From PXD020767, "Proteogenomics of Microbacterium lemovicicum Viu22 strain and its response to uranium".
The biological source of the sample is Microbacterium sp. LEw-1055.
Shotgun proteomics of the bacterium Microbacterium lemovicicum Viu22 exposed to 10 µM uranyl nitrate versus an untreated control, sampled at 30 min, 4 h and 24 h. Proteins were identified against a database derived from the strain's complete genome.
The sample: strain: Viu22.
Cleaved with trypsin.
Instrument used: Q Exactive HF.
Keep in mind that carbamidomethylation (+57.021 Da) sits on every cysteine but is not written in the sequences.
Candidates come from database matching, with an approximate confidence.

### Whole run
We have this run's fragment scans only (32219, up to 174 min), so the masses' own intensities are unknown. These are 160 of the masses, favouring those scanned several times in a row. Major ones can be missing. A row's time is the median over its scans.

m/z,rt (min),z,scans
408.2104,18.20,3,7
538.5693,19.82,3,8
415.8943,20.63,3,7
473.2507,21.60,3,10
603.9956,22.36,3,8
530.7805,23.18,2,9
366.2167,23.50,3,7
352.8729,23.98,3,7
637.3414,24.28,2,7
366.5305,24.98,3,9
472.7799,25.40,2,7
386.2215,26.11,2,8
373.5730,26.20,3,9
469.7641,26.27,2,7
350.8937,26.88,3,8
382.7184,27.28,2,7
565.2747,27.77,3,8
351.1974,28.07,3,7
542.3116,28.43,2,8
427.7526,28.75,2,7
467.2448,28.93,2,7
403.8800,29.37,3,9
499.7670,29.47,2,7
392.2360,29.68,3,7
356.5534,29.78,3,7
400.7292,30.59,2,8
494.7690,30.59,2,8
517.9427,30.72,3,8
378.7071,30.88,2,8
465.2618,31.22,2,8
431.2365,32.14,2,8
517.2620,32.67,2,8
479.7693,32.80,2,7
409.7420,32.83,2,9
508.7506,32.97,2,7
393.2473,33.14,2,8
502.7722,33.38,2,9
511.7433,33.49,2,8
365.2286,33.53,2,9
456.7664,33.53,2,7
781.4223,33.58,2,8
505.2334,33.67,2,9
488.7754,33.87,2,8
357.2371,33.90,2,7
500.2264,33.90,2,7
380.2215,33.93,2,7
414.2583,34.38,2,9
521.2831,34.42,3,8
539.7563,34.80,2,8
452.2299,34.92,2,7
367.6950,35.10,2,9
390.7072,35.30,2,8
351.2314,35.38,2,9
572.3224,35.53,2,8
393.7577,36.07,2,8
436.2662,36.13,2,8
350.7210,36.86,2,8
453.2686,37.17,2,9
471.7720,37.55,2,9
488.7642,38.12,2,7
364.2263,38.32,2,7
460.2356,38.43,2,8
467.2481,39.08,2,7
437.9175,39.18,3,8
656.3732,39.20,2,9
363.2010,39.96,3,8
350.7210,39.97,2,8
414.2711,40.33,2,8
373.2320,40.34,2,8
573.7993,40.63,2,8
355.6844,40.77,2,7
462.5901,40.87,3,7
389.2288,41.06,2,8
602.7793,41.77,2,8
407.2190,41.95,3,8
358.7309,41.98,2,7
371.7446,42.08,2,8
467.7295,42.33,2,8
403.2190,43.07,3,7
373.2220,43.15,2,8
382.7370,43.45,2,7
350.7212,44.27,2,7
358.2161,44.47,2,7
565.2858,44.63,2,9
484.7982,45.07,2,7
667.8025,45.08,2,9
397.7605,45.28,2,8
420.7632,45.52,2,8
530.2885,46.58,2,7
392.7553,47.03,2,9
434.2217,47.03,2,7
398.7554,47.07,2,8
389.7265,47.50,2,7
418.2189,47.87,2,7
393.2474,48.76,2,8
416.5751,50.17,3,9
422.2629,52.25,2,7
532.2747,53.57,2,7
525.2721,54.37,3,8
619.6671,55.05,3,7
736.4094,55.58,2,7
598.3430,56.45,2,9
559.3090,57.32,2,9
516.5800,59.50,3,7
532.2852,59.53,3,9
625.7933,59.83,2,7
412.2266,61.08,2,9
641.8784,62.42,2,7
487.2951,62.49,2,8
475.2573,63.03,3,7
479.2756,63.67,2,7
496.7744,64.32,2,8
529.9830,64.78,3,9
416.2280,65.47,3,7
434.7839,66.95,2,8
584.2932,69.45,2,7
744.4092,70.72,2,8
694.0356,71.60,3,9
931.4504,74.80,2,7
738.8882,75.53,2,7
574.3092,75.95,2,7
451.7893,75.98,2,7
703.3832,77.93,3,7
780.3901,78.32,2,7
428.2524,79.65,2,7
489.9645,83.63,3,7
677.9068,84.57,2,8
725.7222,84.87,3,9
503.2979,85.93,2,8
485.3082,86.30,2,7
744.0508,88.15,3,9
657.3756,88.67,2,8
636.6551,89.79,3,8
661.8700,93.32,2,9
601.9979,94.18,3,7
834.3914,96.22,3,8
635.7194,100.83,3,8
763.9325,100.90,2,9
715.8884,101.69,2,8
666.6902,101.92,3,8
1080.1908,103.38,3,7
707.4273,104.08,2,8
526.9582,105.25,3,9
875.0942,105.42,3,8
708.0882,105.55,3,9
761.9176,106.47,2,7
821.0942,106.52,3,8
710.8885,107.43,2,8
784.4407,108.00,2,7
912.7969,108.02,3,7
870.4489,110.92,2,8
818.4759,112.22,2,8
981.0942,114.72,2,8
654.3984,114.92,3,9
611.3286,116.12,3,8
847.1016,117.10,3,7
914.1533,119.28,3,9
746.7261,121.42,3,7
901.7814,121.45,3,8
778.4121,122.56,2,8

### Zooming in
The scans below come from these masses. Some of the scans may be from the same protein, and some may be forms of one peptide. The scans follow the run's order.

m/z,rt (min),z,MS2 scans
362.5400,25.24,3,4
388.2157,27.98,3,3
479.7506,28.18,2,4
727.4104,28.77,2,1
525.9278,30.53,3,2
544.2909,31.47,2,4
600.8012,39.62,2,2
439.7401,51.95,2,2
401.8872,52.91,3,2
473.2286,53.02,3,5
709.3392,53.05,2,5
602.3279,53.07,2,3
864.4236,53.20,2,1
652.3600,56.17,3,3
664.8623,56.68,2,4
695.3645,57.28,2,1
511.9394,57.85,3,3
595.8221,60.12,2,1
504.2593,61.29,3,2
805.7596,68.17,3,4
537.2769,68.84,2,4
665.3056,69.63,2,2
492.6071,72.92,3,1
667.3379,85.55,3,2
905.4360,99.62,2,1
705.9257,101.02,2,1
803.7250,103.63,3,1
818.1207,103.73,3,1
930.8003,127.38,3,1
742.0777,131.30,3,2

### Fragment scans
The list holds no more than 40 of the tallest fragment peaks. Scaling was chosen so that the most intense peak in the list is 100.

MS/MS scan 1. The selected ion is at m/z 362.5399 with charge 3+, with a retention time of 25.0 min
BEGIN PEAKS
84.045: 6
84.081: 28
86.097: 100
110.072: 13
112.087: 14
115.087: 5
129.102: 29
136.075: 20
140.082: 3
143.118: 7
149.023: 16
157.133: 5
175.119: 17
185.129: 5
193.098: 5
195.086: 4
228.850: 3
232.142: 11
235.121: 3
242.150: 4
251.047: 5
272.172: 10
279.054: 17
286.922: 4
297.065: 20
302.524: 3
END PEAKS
Ion assignments: 84.05 Imm-E-H2O, 86.10 Imm-L/I, 112.09 Imm-R-NH3, 157.13 a2, 175.12 y1, 185.13 b2, 232.14 y2, 242.15 b3
Top hit: IAGLVRDEGR [0.90]

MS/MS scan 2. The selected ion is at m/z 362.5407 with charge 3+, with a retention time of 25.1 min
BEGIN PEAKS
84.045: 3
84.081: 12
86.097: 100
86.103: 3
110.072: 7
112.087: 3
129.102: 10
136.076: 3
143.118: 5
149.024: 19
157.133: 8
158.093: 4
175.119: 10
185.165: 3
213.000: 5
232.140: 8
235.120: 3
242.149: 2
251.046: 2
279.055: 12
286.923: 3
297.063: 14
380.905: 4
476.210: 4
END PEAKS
Same precursor as scan 1 and at about the same time. Recurring here: that scan's b3, y1 and y2.
Ion assignments: 84.05 Imm-E-H2O, 86.10 Imm-L/I, 112.09 Imm-R-NH3, 157.13 a2, 158.09 y1-NH3, 175.12 y1, 232.14 y2, 242.15 b3, 476.21 y4
Top hit: IAGLVRDEGR [0.90]

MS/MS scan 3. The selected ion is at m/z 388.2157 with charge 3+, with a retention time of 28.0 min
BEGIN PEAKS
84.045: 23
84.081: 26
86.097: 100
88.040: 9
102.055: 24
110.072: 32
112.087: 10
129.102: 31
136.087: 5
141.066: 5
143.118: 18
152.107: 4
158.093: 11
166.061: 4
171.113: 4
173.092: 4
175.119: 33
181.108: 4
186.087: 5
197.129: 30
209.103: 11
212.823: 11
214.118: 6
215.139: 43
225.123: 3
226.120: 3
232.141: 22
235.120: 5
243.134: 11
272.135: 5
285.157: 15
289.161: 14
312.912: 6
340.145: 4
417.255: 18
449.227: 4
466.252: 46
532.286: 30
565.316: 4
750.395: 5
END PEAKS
Ion assignments: 84.05 Imm-E-H2O, 86.10 Imm-L/I, 102.06 Imm-E, 110.07 Imm-H, 112.09 Imm-R-NH3, 143.12 int. AV-CO, 158.09 y1-NH3, 171.11 int. AV, 175.12 y1, 186.09 int. NA, 197.13 int. VP, 214.12 int. VN, 215.14 a2, 225.12 b2-H2O, 232.14 y2, 235.12 int. PH, 243.13 b2, 285.16 int. AVN, 449.23 y4-NH3, 466.25 y4, 565.32 y5, 750.40 y7
Top hit: LEAVNAVPHGR [0.99]

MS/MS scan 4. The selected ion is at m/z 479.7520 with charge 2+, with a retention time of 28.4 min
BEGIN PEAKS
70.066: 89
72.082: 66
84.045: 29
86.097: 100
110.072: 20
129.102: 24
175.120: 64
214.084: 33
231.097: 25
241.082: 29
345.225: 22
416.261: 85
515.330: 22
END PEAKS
Ion assignments: 72.08 Imm-V, 84.05 Imm-E-H2O, 86.10 Imm-L/I, 175.12 y1, 231.10 a2, 241.08 b2-H2O, 345.23 y3, 416.26 y4, 515.33 y5
Top hit: EEGGAVALGR [0.90]
From: OpcA protein (NS220_03865, A0A147EZU4, Microbacterium testaceum)

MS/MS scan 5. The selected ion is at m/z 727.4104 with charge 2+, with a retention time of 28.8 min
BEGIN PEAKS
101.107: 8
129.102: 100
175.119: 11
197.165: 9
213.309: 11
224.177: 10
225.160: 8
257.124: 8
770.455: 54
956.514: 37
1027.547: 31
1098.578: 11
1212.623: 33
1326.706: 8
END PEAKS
Ion assignments: 101.11 a1, 175.12 y1, 224.18 b2-H2O, 225.16 b2-NH3, 257.12 int. NAA, 770.46 y7, 956.51 y9, 1027.55 y10, 1098.58 y11, 1212.62 y12
Top hit: KLNAAGEPIQGTVR [0.90]

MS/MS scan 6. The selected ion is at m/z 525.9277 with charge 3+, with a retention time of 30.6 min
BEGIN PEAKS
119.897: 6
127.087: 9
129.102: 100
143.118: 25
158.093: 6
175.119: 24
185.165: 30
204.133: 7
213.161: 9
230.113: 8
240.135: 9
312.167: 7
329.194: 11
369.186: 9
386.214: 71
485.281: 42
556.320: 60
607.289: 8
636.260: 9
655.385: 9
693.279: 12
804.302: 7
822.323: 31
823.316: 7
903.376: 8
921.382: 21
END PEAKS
Ion assignments: 158.09 y1-NH3, 175.12 y1, 312.17 y3-NH3, 329.19 y3, 369.19 y4-NH3, 386.21 y4, 485.28 y5, 556.32 y6, 636.26 b5, 655.39 y7, 693.28 b6, 804.30 b7-H2O, 822.32 b7, 903.38 b8-H2O, 921.38 b8
Top hit: EKPQEGEVVAVGPGR with an aluminium ion in place of three protons (+23.958 Da); the site is not settled [0.90]
From: Co-chaperonin GroES (groE, A0A4Y3QG41, Microbacterium testaceum)

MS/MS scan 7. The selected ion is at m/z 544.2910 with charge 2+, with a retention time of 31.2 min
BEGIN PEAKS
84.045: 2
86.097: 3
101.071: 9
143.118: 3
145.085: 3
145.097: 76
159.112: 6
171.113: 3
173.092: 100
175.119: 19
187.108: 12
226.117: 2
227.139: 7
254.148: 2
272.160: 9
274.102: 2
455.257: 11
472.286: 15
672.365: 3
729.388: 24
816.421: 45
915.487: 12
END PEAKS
Ion assignments: 84.05 Imm-E-H2O, 86.10 Imm-L/I, 143.12 int. AV-CO, 145.10 a2, 159.11 int. VS-CO, 171.11 int. AV, 173.09 b2, 175.12 y1, 187.11 int. VS, 254.15 b3-H2O, 272.16 b3, 274.10 int. SGE, 455.26 y4-NH3, 472.29 y4, 672.37 y6, 729.39 y7, 816.42 y8, 915.49 y9
Top hit: TAVSGEAPSIR [0.99]

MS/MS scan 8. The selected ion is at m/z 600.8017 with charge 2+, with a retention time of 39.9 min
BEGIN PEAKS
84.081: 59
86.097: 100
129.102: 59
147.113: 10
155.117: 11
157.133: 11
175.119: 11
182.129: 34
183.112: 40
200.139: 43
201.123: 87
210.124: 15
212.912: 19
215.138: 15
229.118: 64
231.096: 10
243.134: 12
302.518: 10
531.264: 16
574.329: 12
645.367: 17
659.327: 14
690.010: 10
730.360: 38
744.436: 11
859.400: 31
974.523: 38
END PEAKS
Ion assignments: 86.10 Imm-L/I, 175.12 y1, 201.12 a2, 215.14 int. LE-CO, 229.12 b2, 243.13 int. LE, 531.26 y6, 659.33 y7, 730.36 y8, 859.40 y9
Top hit: DLLEAQNGGAGR [0.99]
Looks chimeric with: QVTEVATQIGR, charge 2, m/z 601.33; its peaks: 574.33 y5, 645.37 y6, 744.44 y7, 974.52 y9

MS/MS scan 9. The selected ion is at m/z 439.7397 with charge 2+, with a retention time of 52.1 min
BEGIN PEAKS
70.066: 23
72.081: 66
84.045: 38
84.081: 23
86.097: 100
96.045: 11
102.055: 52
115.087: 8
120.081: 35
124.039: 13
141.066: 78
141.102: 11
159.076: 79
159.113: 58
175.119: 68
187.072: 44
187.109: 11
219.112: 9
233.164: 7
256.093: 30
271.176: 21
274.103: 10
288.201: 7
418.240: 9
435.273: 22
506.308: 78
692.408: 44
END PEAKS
Ion assignments: 72.08 Imm-V, 84.05 Imm-E-H2O, 86.10 Imm-L/I, 102.06 Imm-E, 120.08 Imm-F, 159.08 a2, 159.11 int. SV-CO, 175.12 y1, 187.07 b2, 187.11 int. SV, 219.11 int. AF, 256.09 b3-H2O, 271.18 y2-NH3, 274.10 b3, 288.20 y2, 418.24 y3-NH3, 435.27 y3, 506.31 y4, 692.41 y6
Top hit: GESVAFLR [0.99]
From: UDP-glucose 6-dehydrogenase (DC432_05145, A0A2T7WQZ0, Microbacterium testaceum)

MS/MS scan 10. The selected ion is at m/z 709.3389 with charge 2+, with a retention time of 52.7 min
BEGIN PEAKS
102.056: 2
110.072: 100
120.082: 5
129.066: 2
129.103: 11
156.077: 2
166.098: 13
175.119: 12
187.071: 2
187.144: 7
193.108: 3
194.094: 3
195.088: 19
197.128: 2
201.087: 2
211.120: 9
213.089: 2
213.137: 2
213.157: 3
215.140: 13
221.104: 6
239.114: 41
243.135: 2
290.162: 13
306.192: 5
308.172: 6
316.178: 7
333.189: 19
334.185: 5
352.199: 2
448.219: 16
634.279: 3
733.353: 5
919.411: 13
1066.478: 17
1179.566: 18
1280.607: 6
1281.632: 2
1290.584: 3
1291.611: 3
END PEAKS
Ion assignments: 102.06 Imm-E, 110.07 Imm-H, 120.08 Imm-F, 175.12 y1, 187.07 int. GE, 187.14 int. TI-CO, 197.13 int. TI-H2O, 211.12 a2, 215.14 int. TI, 221.10 b2-H2O, 239.11 b2, 333.19 y3, 334.19 b3-H2O, 352.20 b3, 448.22 y4, 634.28 y6, 733.35 y7, 919.41 y9, 1066.48 y10, 1179.57 y11, 1280.61 y12
Top hit: HTIFGEVADDASR [0.99]

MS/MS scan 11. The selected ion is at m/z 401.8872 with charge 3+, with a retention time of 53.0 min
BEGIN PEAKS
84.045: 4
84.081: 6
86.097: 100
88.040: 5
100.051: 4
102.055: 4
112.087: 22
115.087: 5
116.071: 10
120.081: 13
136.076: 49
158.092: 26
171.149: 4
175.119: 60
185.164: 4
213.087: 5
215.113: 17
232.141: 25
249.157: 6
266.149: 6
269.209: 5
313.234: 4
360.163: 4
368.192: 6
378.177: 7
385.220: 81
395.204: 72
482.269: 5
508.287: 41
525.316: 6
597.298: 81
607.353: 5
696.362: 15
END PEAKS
Ion assignments: 86.10 Imm-L/I, 88.04 Imm-D, 112.09 Imm-R-NH3, 136.08 Imm-Y, 158.09 y1-NH3, 175.12 y1, 213.09 int. DP, 215.11 y2-NH3, 232.14 y2, 368.19 b3-NH3, 378.18 y3-NH3, 385.22 b3, 395.20 y3, 482.27 b4, 508.29 y4, 597.30 b5, 607.35 y5, 696.36 b6
Top hit: RLDPDVLYGR [0.99]
From: OpcA protein (NS220_03865, A0A147EZU4, Microbacterium testaceum)

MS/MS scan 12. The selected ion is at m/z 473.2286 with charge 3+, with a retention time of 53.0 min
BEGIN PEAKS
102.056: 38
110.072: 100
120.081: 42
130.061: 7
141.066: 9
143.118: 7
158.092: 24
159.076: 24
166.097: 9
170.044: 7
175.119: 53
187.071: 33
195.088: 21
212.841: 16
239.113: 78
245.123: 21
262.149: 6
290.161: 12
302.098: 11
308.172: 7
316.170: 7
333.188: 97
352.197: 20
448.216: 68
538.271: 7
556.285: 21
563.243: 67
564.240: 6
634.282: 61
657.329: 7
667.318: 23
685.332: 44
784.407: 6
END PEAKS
Same neutral mass as scan 10, at another charge and at about the same time. Recurring here: scan 10's b2, b3, y1, y3, y4 and y6.
Ion assignments: 102.06 Imm-E, 110.07 Imm-H, 120.08 Imm-F, 141.07 int. AS-H2O, 158.09 y1-NH3, 159.08 int. AS, 175.12 y1, 187.07 int. GE, 239.11 b2, 245.12 y2-NH3, 262.15 y2, 302.10 int. ADD, 333.19 y3, 352.20 b3, 448.22 y4, 538.27 b5-H2O, 556.29 b5, 563.24 y5, 634.28 y6, 667.32 b6-H2O, 685.33 b6, 784.41 b7
Top hit: HTIFGEVADDASR [0.99]

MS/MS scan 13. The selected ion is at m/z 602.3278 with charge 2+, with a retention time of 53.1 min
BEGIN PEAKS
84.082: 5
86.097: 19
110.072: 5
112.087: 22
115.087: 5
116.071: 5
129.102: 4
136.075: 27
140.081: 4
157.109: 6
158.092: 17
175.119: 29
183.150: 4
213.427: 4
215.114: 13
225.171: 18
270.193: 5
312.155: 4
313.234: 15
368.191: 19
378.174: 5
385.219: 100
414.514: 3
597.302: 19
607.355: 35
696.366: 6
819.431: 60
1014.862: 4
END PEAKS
Same neutral mass as scan 11, at another charge and at about the same time. Recurring here: scan 11's b3, b5, b6, y1 and y5.
Ion assignments: 86.10 Imm-L/I, 112.09 Imm-R-NH3, 136.08 Imm-Y, 157.11 y1-H2O, 158.09 y1-NH3, 175.12 y1, 215.11 y2-NH3, 270.19 b2, 312.16 int. PDV, 368.19 b3-NH3, 378.17 y3-NH3, 385.22 b3, 597.30 b5, 607.36 y5, 696.37 b6, 819.43 y7
Top hit: RLDPDVLYGR [0.99]
From: OpcA protein (NS220_03865, A0A147EZU4, Microbacterium testaceum)

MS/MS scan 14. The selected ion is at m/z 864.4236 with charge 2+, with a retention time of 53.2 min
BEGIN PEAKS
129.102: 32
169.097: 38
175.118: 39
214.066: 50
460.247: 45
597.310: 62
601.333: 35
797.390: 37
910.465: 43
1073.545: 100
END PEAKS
Ion assignments: 169.10 int. PA, 175.12 y1, 460.25 y4, 597.31 y5, 797.39 y7, 910.47 y8, 1073.55 y9
Top hit: VDSPAGQYLAEHGVER [0.90]

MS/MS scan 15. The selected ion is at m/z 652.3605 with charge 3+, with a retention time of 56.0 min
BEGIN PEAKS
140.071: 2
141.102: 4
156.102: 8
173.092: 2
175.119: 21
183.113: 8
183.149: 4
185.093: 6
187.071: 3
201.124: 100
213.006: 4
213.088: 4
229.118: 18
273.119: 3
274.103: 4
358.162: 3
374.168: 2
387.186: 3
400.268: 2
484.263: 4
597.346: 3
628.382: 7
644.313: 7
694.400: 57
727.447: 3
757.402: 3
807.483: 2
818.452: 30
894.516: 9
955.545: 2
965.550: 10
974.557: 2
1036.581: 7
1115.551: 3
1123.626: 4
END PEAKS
Ion assignments: 400.27 y3, 628.38 y5, 644.31 b7, 727.45 y6, 757.40 b8, 955.55 y8, 1115.55 b12
Top hit: RQGSSAGLTAADLVLDRPK [0.90]
Looks chimeric with: DIETTGNTSAASIPLATHR, charge 3, m/z 652.33; its peaks: 175.12 y1, 229.12 b2, 358.16 b3, 484.26 y4, 597.35 y5, 694.40 y6, 807.48 y7, 894.52 y8, 1123.63 y11

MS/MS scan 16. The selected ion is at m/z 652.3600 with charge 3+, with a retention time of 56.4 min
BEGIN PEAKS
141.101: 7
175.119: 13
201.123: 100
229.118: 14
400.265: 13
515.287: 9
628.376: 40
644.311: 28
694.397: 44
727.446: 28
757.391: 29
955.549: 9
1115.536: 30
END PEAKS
Same precursor as scan 15 and at about the same time. The peaks in common include scan 15's b7, b8, b12, y3, y5, y6 and y8.
Ion assignments: 201.12 int. DL-CO, 229.12 int. DL, 400.27 y3, 515.29 y4, 628.38 y5, 644.31 b7, 727.45 y6, 757.39 b8, 955.55 y8, 1115.54 b12
Top hit: RQGSSAGLTAADLVLDRPK [0.90]

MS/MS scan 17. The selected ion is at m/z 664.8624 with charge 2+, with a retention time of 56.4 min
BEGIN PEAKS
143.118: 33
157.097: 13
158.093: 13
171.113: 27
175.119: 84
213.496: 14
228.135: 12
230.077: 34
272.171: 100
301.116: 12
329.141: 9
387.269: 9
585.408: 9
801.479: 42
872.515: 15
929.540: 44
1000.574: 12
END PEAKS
Ion assignments: 157.10 b2, 158.09 y1-NH3, 175.12 y1, 230.08 int. GGD, 301.12 int. GGDA, 329.14 b4, 387.27 y3, 585.41 y5, 801.48 y7, 872.52 y8, 929.54 y9, 1000.57 y10
Top hit: VGGDAGASEVVVLR [0.99]
From: OpcA protein (NS220_03865, A0A147EZU4, Microbacterium testaceum)

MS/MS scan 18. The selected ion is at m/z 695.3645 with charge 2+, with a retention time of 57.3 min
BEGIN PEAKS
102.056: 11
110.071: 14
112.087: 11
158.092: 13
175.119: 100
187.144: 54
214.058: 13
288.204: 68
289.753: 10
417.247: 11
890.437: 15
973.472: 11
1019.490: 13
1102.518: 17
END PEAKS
Ion assignments: 102.06 Imm-E, 112.09 Imm-R-NH3, 158.09 y1-NH3, 175.12 y1, 187.14 a2, 288.20 y2, 417.25 y3, 890.44 y7, 973.47 b8, 1019.49 y8, 1102.52 b9
Top hit: TLRECLAEELR [0.99]
From: OpcA protein (NS220_03865, A0A147EZU4, Microbacterium testaceum)

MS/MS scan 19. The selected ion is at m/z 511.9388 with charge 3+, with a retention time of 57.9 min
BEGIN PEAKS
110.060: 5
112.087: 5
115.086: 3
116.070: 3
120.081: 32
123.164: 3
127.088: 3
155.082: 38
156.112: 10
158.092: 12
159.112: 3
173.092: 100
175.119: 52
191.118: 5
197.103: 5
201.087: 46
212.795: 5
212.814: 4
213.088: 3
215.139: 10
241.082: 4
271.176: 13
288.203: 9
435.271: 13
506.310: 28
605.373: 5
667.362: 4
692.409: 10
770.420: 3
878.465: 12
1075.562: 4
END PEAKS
Compared with scan 9, the neutral mass is about 655.33 Da heavier. Recurring here: that scan's y1, y2, y3, y4 and y6.
Ion assignments: 112.09 Imm-R-NH3, 120.08 Imm-F, 158.09 y1-NH3, 173.09 a2, 175.12 y1, 201.09 b2, 271.18 y2-NH3, 288.20 y2, 435.27 y3, 506.31 y4, 605.37 y5, 667.36 y12++, 692.41 y6, 878.47 y8
Top hit: AEELGRGESVAFLR [0.99]
From: UDP-glucose 6-dehydrogenase (DC432_05145, A0A2T7WQZ0, Microbacterium testaceum)

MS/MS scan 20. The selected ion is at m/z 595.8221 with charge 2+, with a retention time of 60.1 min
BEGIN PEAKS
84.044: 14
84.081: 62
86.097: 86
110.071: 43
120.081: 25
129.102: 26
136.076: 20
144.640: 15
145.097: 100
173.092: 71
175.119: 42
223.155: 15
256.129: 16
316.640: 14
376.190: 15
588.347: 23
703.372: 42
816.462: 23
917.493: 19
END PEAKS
Ion assignments: 86.10 Imm-L/I, 145.10 a2, 173.09 b2, 175.12 y1, 256.13 b3-H2O, 376.19 y4, 588.35 y6, 703.37 y7, 816.46 y8, 917.49 y9
Top hit: TATTLDVLSGGR [0.99]

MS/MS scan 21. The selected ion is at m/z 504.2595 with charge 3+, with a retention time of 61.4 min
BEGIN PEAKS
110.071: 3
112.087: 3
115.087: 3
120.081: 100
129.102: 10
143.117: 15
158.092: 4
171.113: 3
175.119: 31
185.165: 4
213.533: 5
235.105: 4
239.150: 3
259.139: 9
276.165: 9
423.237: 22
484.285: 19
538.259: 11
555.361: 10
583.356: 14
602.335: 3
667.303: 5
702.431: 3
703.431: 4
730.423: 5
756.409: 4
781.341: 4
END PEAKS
Ion assignments: 112.09 Imm-R-NH3, 120.08 Imm-F, 158.09 y1-NH3, 175.12 y1, 185.17 a2, 259.14 y2-NH3, 276.17 y2, 423.24 y3, 484.29 b4, 538.26 y4, 555.36 a5, 583.36 b5, 667.30 y5, 702.43 a6, 730.42 b6, 781.34 y6
Top hit: IVRDVFNEDFTR [0.99]
From: Ribonuclease E (NS220_00840, A0A147F1D5, Microbacterium testaceum)

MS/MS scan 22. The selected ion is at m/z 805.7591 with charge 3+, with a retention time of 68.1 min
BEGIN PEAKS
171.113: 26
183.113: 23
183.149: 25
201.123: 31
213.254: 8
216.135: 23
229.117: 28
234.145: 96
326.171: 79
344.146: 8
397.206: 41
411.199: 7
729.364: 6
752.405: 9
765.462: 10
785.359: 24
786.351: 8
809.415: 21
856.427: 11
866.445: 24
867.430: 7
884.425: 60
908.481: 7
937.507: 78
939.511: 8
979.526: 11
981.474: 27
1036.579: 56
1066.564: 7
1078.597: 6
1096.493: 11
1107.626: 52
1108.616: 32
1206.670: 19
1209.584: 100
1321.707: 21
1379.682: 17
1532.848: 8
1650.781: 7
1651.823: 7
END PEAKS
Ion assignments: 171.11 int. VA, 201.12 a2, 216.14 y2-H2O, 229.12 b2, 234.15 y2, 326.17 int. PID, 344.15 b3, 397.21 y3, 765.46 y6, 785.36 b7, 856.43 a8, 884.43 b8, 937.51 y8, 979.53 y18++, 981.47 b9, 1036.58 y9, 1107.63 y10, 1206.67 y11, 1209.58 b11, 1321.71 y12, 1379.68 b13, 1650.78 b16
Top hit: IDDNGNRVPIDVAVGDRVIYSK [0.75]; or IDDNGNRVPLDVAVGDRVLYSK [0.20]
From: Co-chaperonin GroES (groE, A0A4Y3QG41, Microbacterium testaceum)

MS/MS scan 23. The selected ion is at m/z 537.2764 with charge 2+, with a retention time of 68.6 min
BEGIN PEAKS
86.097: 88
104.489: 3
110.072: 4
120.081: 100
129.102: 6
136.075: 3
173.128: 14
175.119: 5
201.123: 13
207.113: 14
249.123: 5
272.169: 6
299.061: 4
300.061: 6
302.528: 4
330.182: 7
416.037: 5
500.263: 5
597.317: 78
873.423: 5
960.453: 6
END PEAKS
Ion assignments: 86.10 Imm-L/I, 120.08 Imm-F, 173.13 a2, 175.12 y1, 201.12 b2, 272.17 y2, 330.18 b3-H2O, 500.26 y4, 597.32 y5, 873.42 y7, 960.45 y8
Top hit: ISFEPPMPR [0.99]

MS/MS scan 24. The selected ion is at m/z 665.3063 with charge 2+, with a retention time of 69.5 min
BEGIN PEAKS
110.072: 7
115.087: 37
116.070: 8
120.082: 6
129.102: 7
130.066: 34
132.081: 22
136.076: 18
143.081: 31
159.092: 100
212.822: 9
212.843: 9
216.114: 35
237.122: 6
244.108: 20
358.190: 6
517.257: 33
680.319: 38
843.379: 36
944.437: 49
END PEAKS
Ion assignments: 115.09 a2, 116.07 y1, 136.08 Imm-Y, 143.08 b2, 159.09 Imm-W, 216.11 int. GW-CO, 244.11 int. GW, 517.26 y5, 680.32 y6, 843.38 y7, 944.44 y8
Top hit: AAGWTYYGMGRP [0.99]
From: UDP-glucose 6-dehydrogenase (DC432_05145, A0A2T7WQZ0, Microbacterium testaceum)

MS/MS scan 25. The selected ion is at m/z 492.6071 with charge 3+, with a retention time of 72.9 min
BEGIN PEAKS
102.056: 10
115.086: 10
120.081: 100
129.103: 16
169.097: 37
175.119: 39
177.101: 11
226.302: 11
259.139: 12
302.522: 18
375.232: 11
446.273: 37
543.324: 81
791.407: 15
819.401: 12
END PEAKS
Ion assignments: 102.06 Imm-E, 120.08 Imm-F, 169.10 int. PA, 175.12 y1, 259.14 y2-NH3, 375.23 y3, 446.27 y4, 543.32 y5, 791.41 a7, 819.40 b7
Top hit: GRDLFTELPAVTR picked at isotope +1 [0.90]

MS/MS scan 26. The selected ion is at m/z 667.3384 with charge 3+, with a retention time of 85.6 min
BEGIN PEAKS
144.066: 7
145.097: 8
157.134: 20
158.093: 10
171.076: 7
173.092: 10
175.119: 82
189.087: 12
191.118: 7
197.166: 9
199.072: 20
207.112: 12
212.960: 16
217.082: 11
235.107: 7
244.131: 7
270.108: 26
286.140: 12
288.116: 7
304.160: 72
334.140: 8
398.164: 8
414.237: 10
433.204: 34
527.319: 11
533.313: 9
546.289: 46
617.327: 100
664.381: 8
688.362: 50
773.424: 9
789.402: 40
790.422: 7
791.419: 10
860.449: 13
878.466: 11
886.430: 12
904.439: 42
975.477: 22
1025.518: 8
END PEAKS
Ion assignments: 145.10 int. TA-CO, 158.09 y1-NH3, 171.08 int. TS-H2O, 173.09 int. TA, 175.12 y1, 189.09 int. TS, 199.07 int. DT-H2O, 207.11 int. SF-CO, 217.08 int. DT, 235.11 int. SF, 244.13 int. TAA, 286.14 int. IGD, 304.16 y2, 334.14 int. FAD, 414.24 b4, 433.20 y3, 527.32 b5, 546.29 y4, 617.33 y5, 688.36 y6, 773.42 b7-H2O, 789.40 y7, 860.45 b8-H2O, 878.47 b8, 886.43 y8-H2O, 904.44 y8, 975.48 y9
Top hit: KIGDLYTSFADTAAIEER [0.99]

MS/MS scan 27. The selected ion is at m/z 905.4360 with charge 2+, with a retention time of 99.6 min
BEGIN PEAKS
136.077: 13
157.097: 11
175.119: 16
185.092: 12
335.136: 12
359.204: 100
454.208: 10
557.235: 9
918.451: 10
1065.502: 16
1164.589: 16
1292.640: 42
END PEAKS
Ion assignments: 157.10 int. PS-CO, 175.12 y1, 185.09 int. PS, 359.20 y3, 557.24 b6-H2O, 918.45 y8, 1164.59 y10, 1292.64 y12
Top hit: EGPSFGAVFTTELDPSR [0.90]

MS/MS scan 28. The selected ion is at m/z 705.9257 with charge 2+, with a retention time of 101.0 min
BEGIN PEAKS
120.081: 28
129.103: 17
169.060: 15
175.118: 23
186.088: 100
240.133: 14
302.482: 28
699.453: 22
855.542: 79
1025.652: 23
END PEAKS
Ion assignments: 169.06 b2-NH3, 175.12 y1, 186.09 b2, 699.45 y7, 855.54 y9, 1025.65 y11
Top hit: GQLSAVGVVIGLAAR [0.90]

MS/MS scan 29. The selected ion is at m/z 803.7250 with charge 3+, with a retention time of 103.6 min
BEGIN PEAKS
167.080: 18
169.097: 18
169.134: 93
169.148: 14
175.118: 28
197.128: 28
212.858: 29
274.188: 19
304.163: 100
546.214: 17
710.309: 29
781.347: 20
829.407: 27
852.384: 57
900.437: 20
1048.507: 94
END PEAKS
Ion assignments: 169.10 b2, 169.13 int. PV-CO, 175.12 y1, 197.13 int. PV, 304.16 y2, 546.21 y5-NH3, 710.31 y6, 781.35 y7, 829.41 b8, 852.38 y8, 900.44 b9, 1048.51 y10
Top hit: APEGFDVLASTTATPVAAFGSDER [0.90]

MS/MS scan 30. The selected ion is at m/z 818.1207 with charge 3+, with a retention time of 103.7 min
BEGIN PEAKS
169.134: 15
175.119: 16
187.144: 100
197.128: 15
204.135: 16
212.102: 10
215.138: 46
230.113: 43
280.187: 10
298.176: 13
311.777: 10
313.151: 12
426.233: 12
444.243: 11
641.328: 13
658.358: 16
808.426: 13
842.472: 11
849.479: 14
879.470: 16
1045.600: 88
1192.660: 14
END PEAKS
Ion assignments: 175.12 y1, 444.24 b8++, 1045.60 y19-NH3++
Top hit: AHHIETVVRPAIARGDVVIQDR [0.55]; or VRPGDVVLALASSGLHANGYSLVR picked at isotope +1 [0.05]

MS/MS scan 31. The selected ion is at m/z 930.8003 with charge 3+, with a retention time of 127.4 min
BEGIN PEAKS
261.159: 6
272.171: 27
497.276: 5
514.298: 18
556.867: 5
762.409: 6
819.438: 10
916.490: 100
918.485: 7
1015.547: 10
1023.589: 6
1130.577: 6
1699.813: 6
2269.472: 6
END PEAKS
Ion assignments: 261.16 int. LF, 497.28 y4-NH3, 514.30 y4, 762.41 y6, 819.44 y7, 916.49 y8, 1015.55 y9, 1130.58 y10, 1699.81 y16-H2O
Top hit: LGEEGVDLFLVDSTNADVPGFTPLER [0.60]

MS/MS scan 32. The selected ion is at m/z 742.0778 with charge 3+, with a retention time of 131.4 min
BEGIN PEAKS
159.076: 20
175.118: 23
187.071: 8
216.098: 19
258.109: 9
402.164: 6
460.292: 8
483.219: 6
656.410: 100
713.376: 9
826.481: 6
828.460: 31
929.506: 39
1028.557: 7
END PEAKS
Ion assignments: 159.08 b2, 175.12 y1, 187.07 int. AD, 216.10 b3, 258.11 int. GEA, 402.16 b5, 460.29 y4, 483.22 b6-H2O, 656.41 y6, 713.38 b8, 826.48 b9, 828.46 y8, 929.51 y9, 1028.56 y10
Top hit: SAGADVVLIGEALVTGDPVATLR [0.99]

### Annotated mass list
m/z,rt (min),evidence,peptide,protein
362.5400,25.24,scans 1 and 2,IAGLVRDEGR,-
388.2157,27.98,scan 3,LEAVNAVPHGR,-
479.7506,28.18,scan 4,EEGGAVALGR,OpcA protein (A0A147EZU4)
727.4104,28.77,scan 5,KLNAAGEPIQGTVR,-
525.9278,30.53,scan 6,EKPQEGEVVAVGPGR + an aluminium ion in place of three protons (+23.958 Da) (site open),groE
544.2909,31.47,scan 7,TAVSGEAPSIR,-
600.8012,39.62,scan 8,DLLEAQNGGAGR,-
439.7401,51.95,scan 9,GESVAFLR,UDP-glucose 6-dehydrogenase (A0A2T7WQZ0)
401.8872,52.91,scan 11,RLDPDVLYGR,OpcA protein (A0A147EZU4)
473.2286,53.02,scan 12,HTIFGEVADDASR,-
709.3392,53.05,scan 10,HTIFGEVADDASR,-
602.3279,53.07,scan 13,RLDPDVLYGR,OpcA protein (A0A147EZU4)
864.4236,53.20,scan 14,VDSPAGQYLAEHGVER,-
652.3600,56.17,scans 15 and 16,RQGSSAGLTAADLVLDRPK,-
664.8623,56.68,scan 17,VGGDAGASEVVVLR,OpcA protein (A0A147EZU4)
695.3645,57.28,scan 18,TLRECLAEELR,OpcA protein (A0A147EZU4)
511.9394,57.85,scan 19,AEELGRGESVAFLR,UDP-glucose 6-dehydrogenase (A0A2T7WQZ0)
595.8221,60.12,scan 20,TATTLDVLSGGR,-
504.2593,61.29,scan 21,IVRDVFNEDFTR,Ribonuclease E (A0A147F1D5)
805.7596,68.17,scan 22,IDDNGNRVPIDVAVGDRVIYSK (I or L uncertain),groE
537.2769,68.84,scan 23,ISFEPPMPR,-
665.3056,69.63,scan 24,AAGWTYYGMGRP,UDP-glucose 6-dehydrogenase (A0A2T7WQZ0)
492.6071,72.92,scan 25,GRDLFTELPAVTR picked at isotope +1,-
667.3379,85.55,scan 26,KIGDLYTSFADTAAIEER,-
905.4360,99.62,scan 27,EGPSFGAVFTTELDPSR,-
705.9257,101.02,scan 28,GQLSAVGVVIGLAAR,-
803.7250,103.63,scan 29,APEGFDVLASTTATPVAAFGSDER,-
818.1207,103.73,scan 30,AHHIETVVRPAIARGDVVIQDR (uncertain),-
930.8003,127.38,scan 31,LGEEGVDLFLVDSTNADVPGFTPLER (uncertain),-
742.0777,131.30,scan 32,SAGADVVLIGEALVTGDPVATLR,-

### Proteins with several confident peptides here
- Scans 4, 11, 13, 17 and 18: 4 peptides of OpcA protein (NS220_03865, A0A147EZU4, Microbacterium testaceum). These scans cover residues 22-31, 82-95 and 277-297 of its 315 residues.
- Scans 6 and 22: 2 peptides of Co-chaperonin GroES (groE, A0A4Y3QG41, Microbacterium testaceum). These scans cover residues 35-71 of its 98 residues.
- Scans 9, 19 and 24: 3 peptides of UDP-glucose 6-dehydrogenase (DC432_05145, A0A2T7WQZ0, Microbacterium testaceum). These scans cover residues 279-292 and 430-441 of its 441 residues.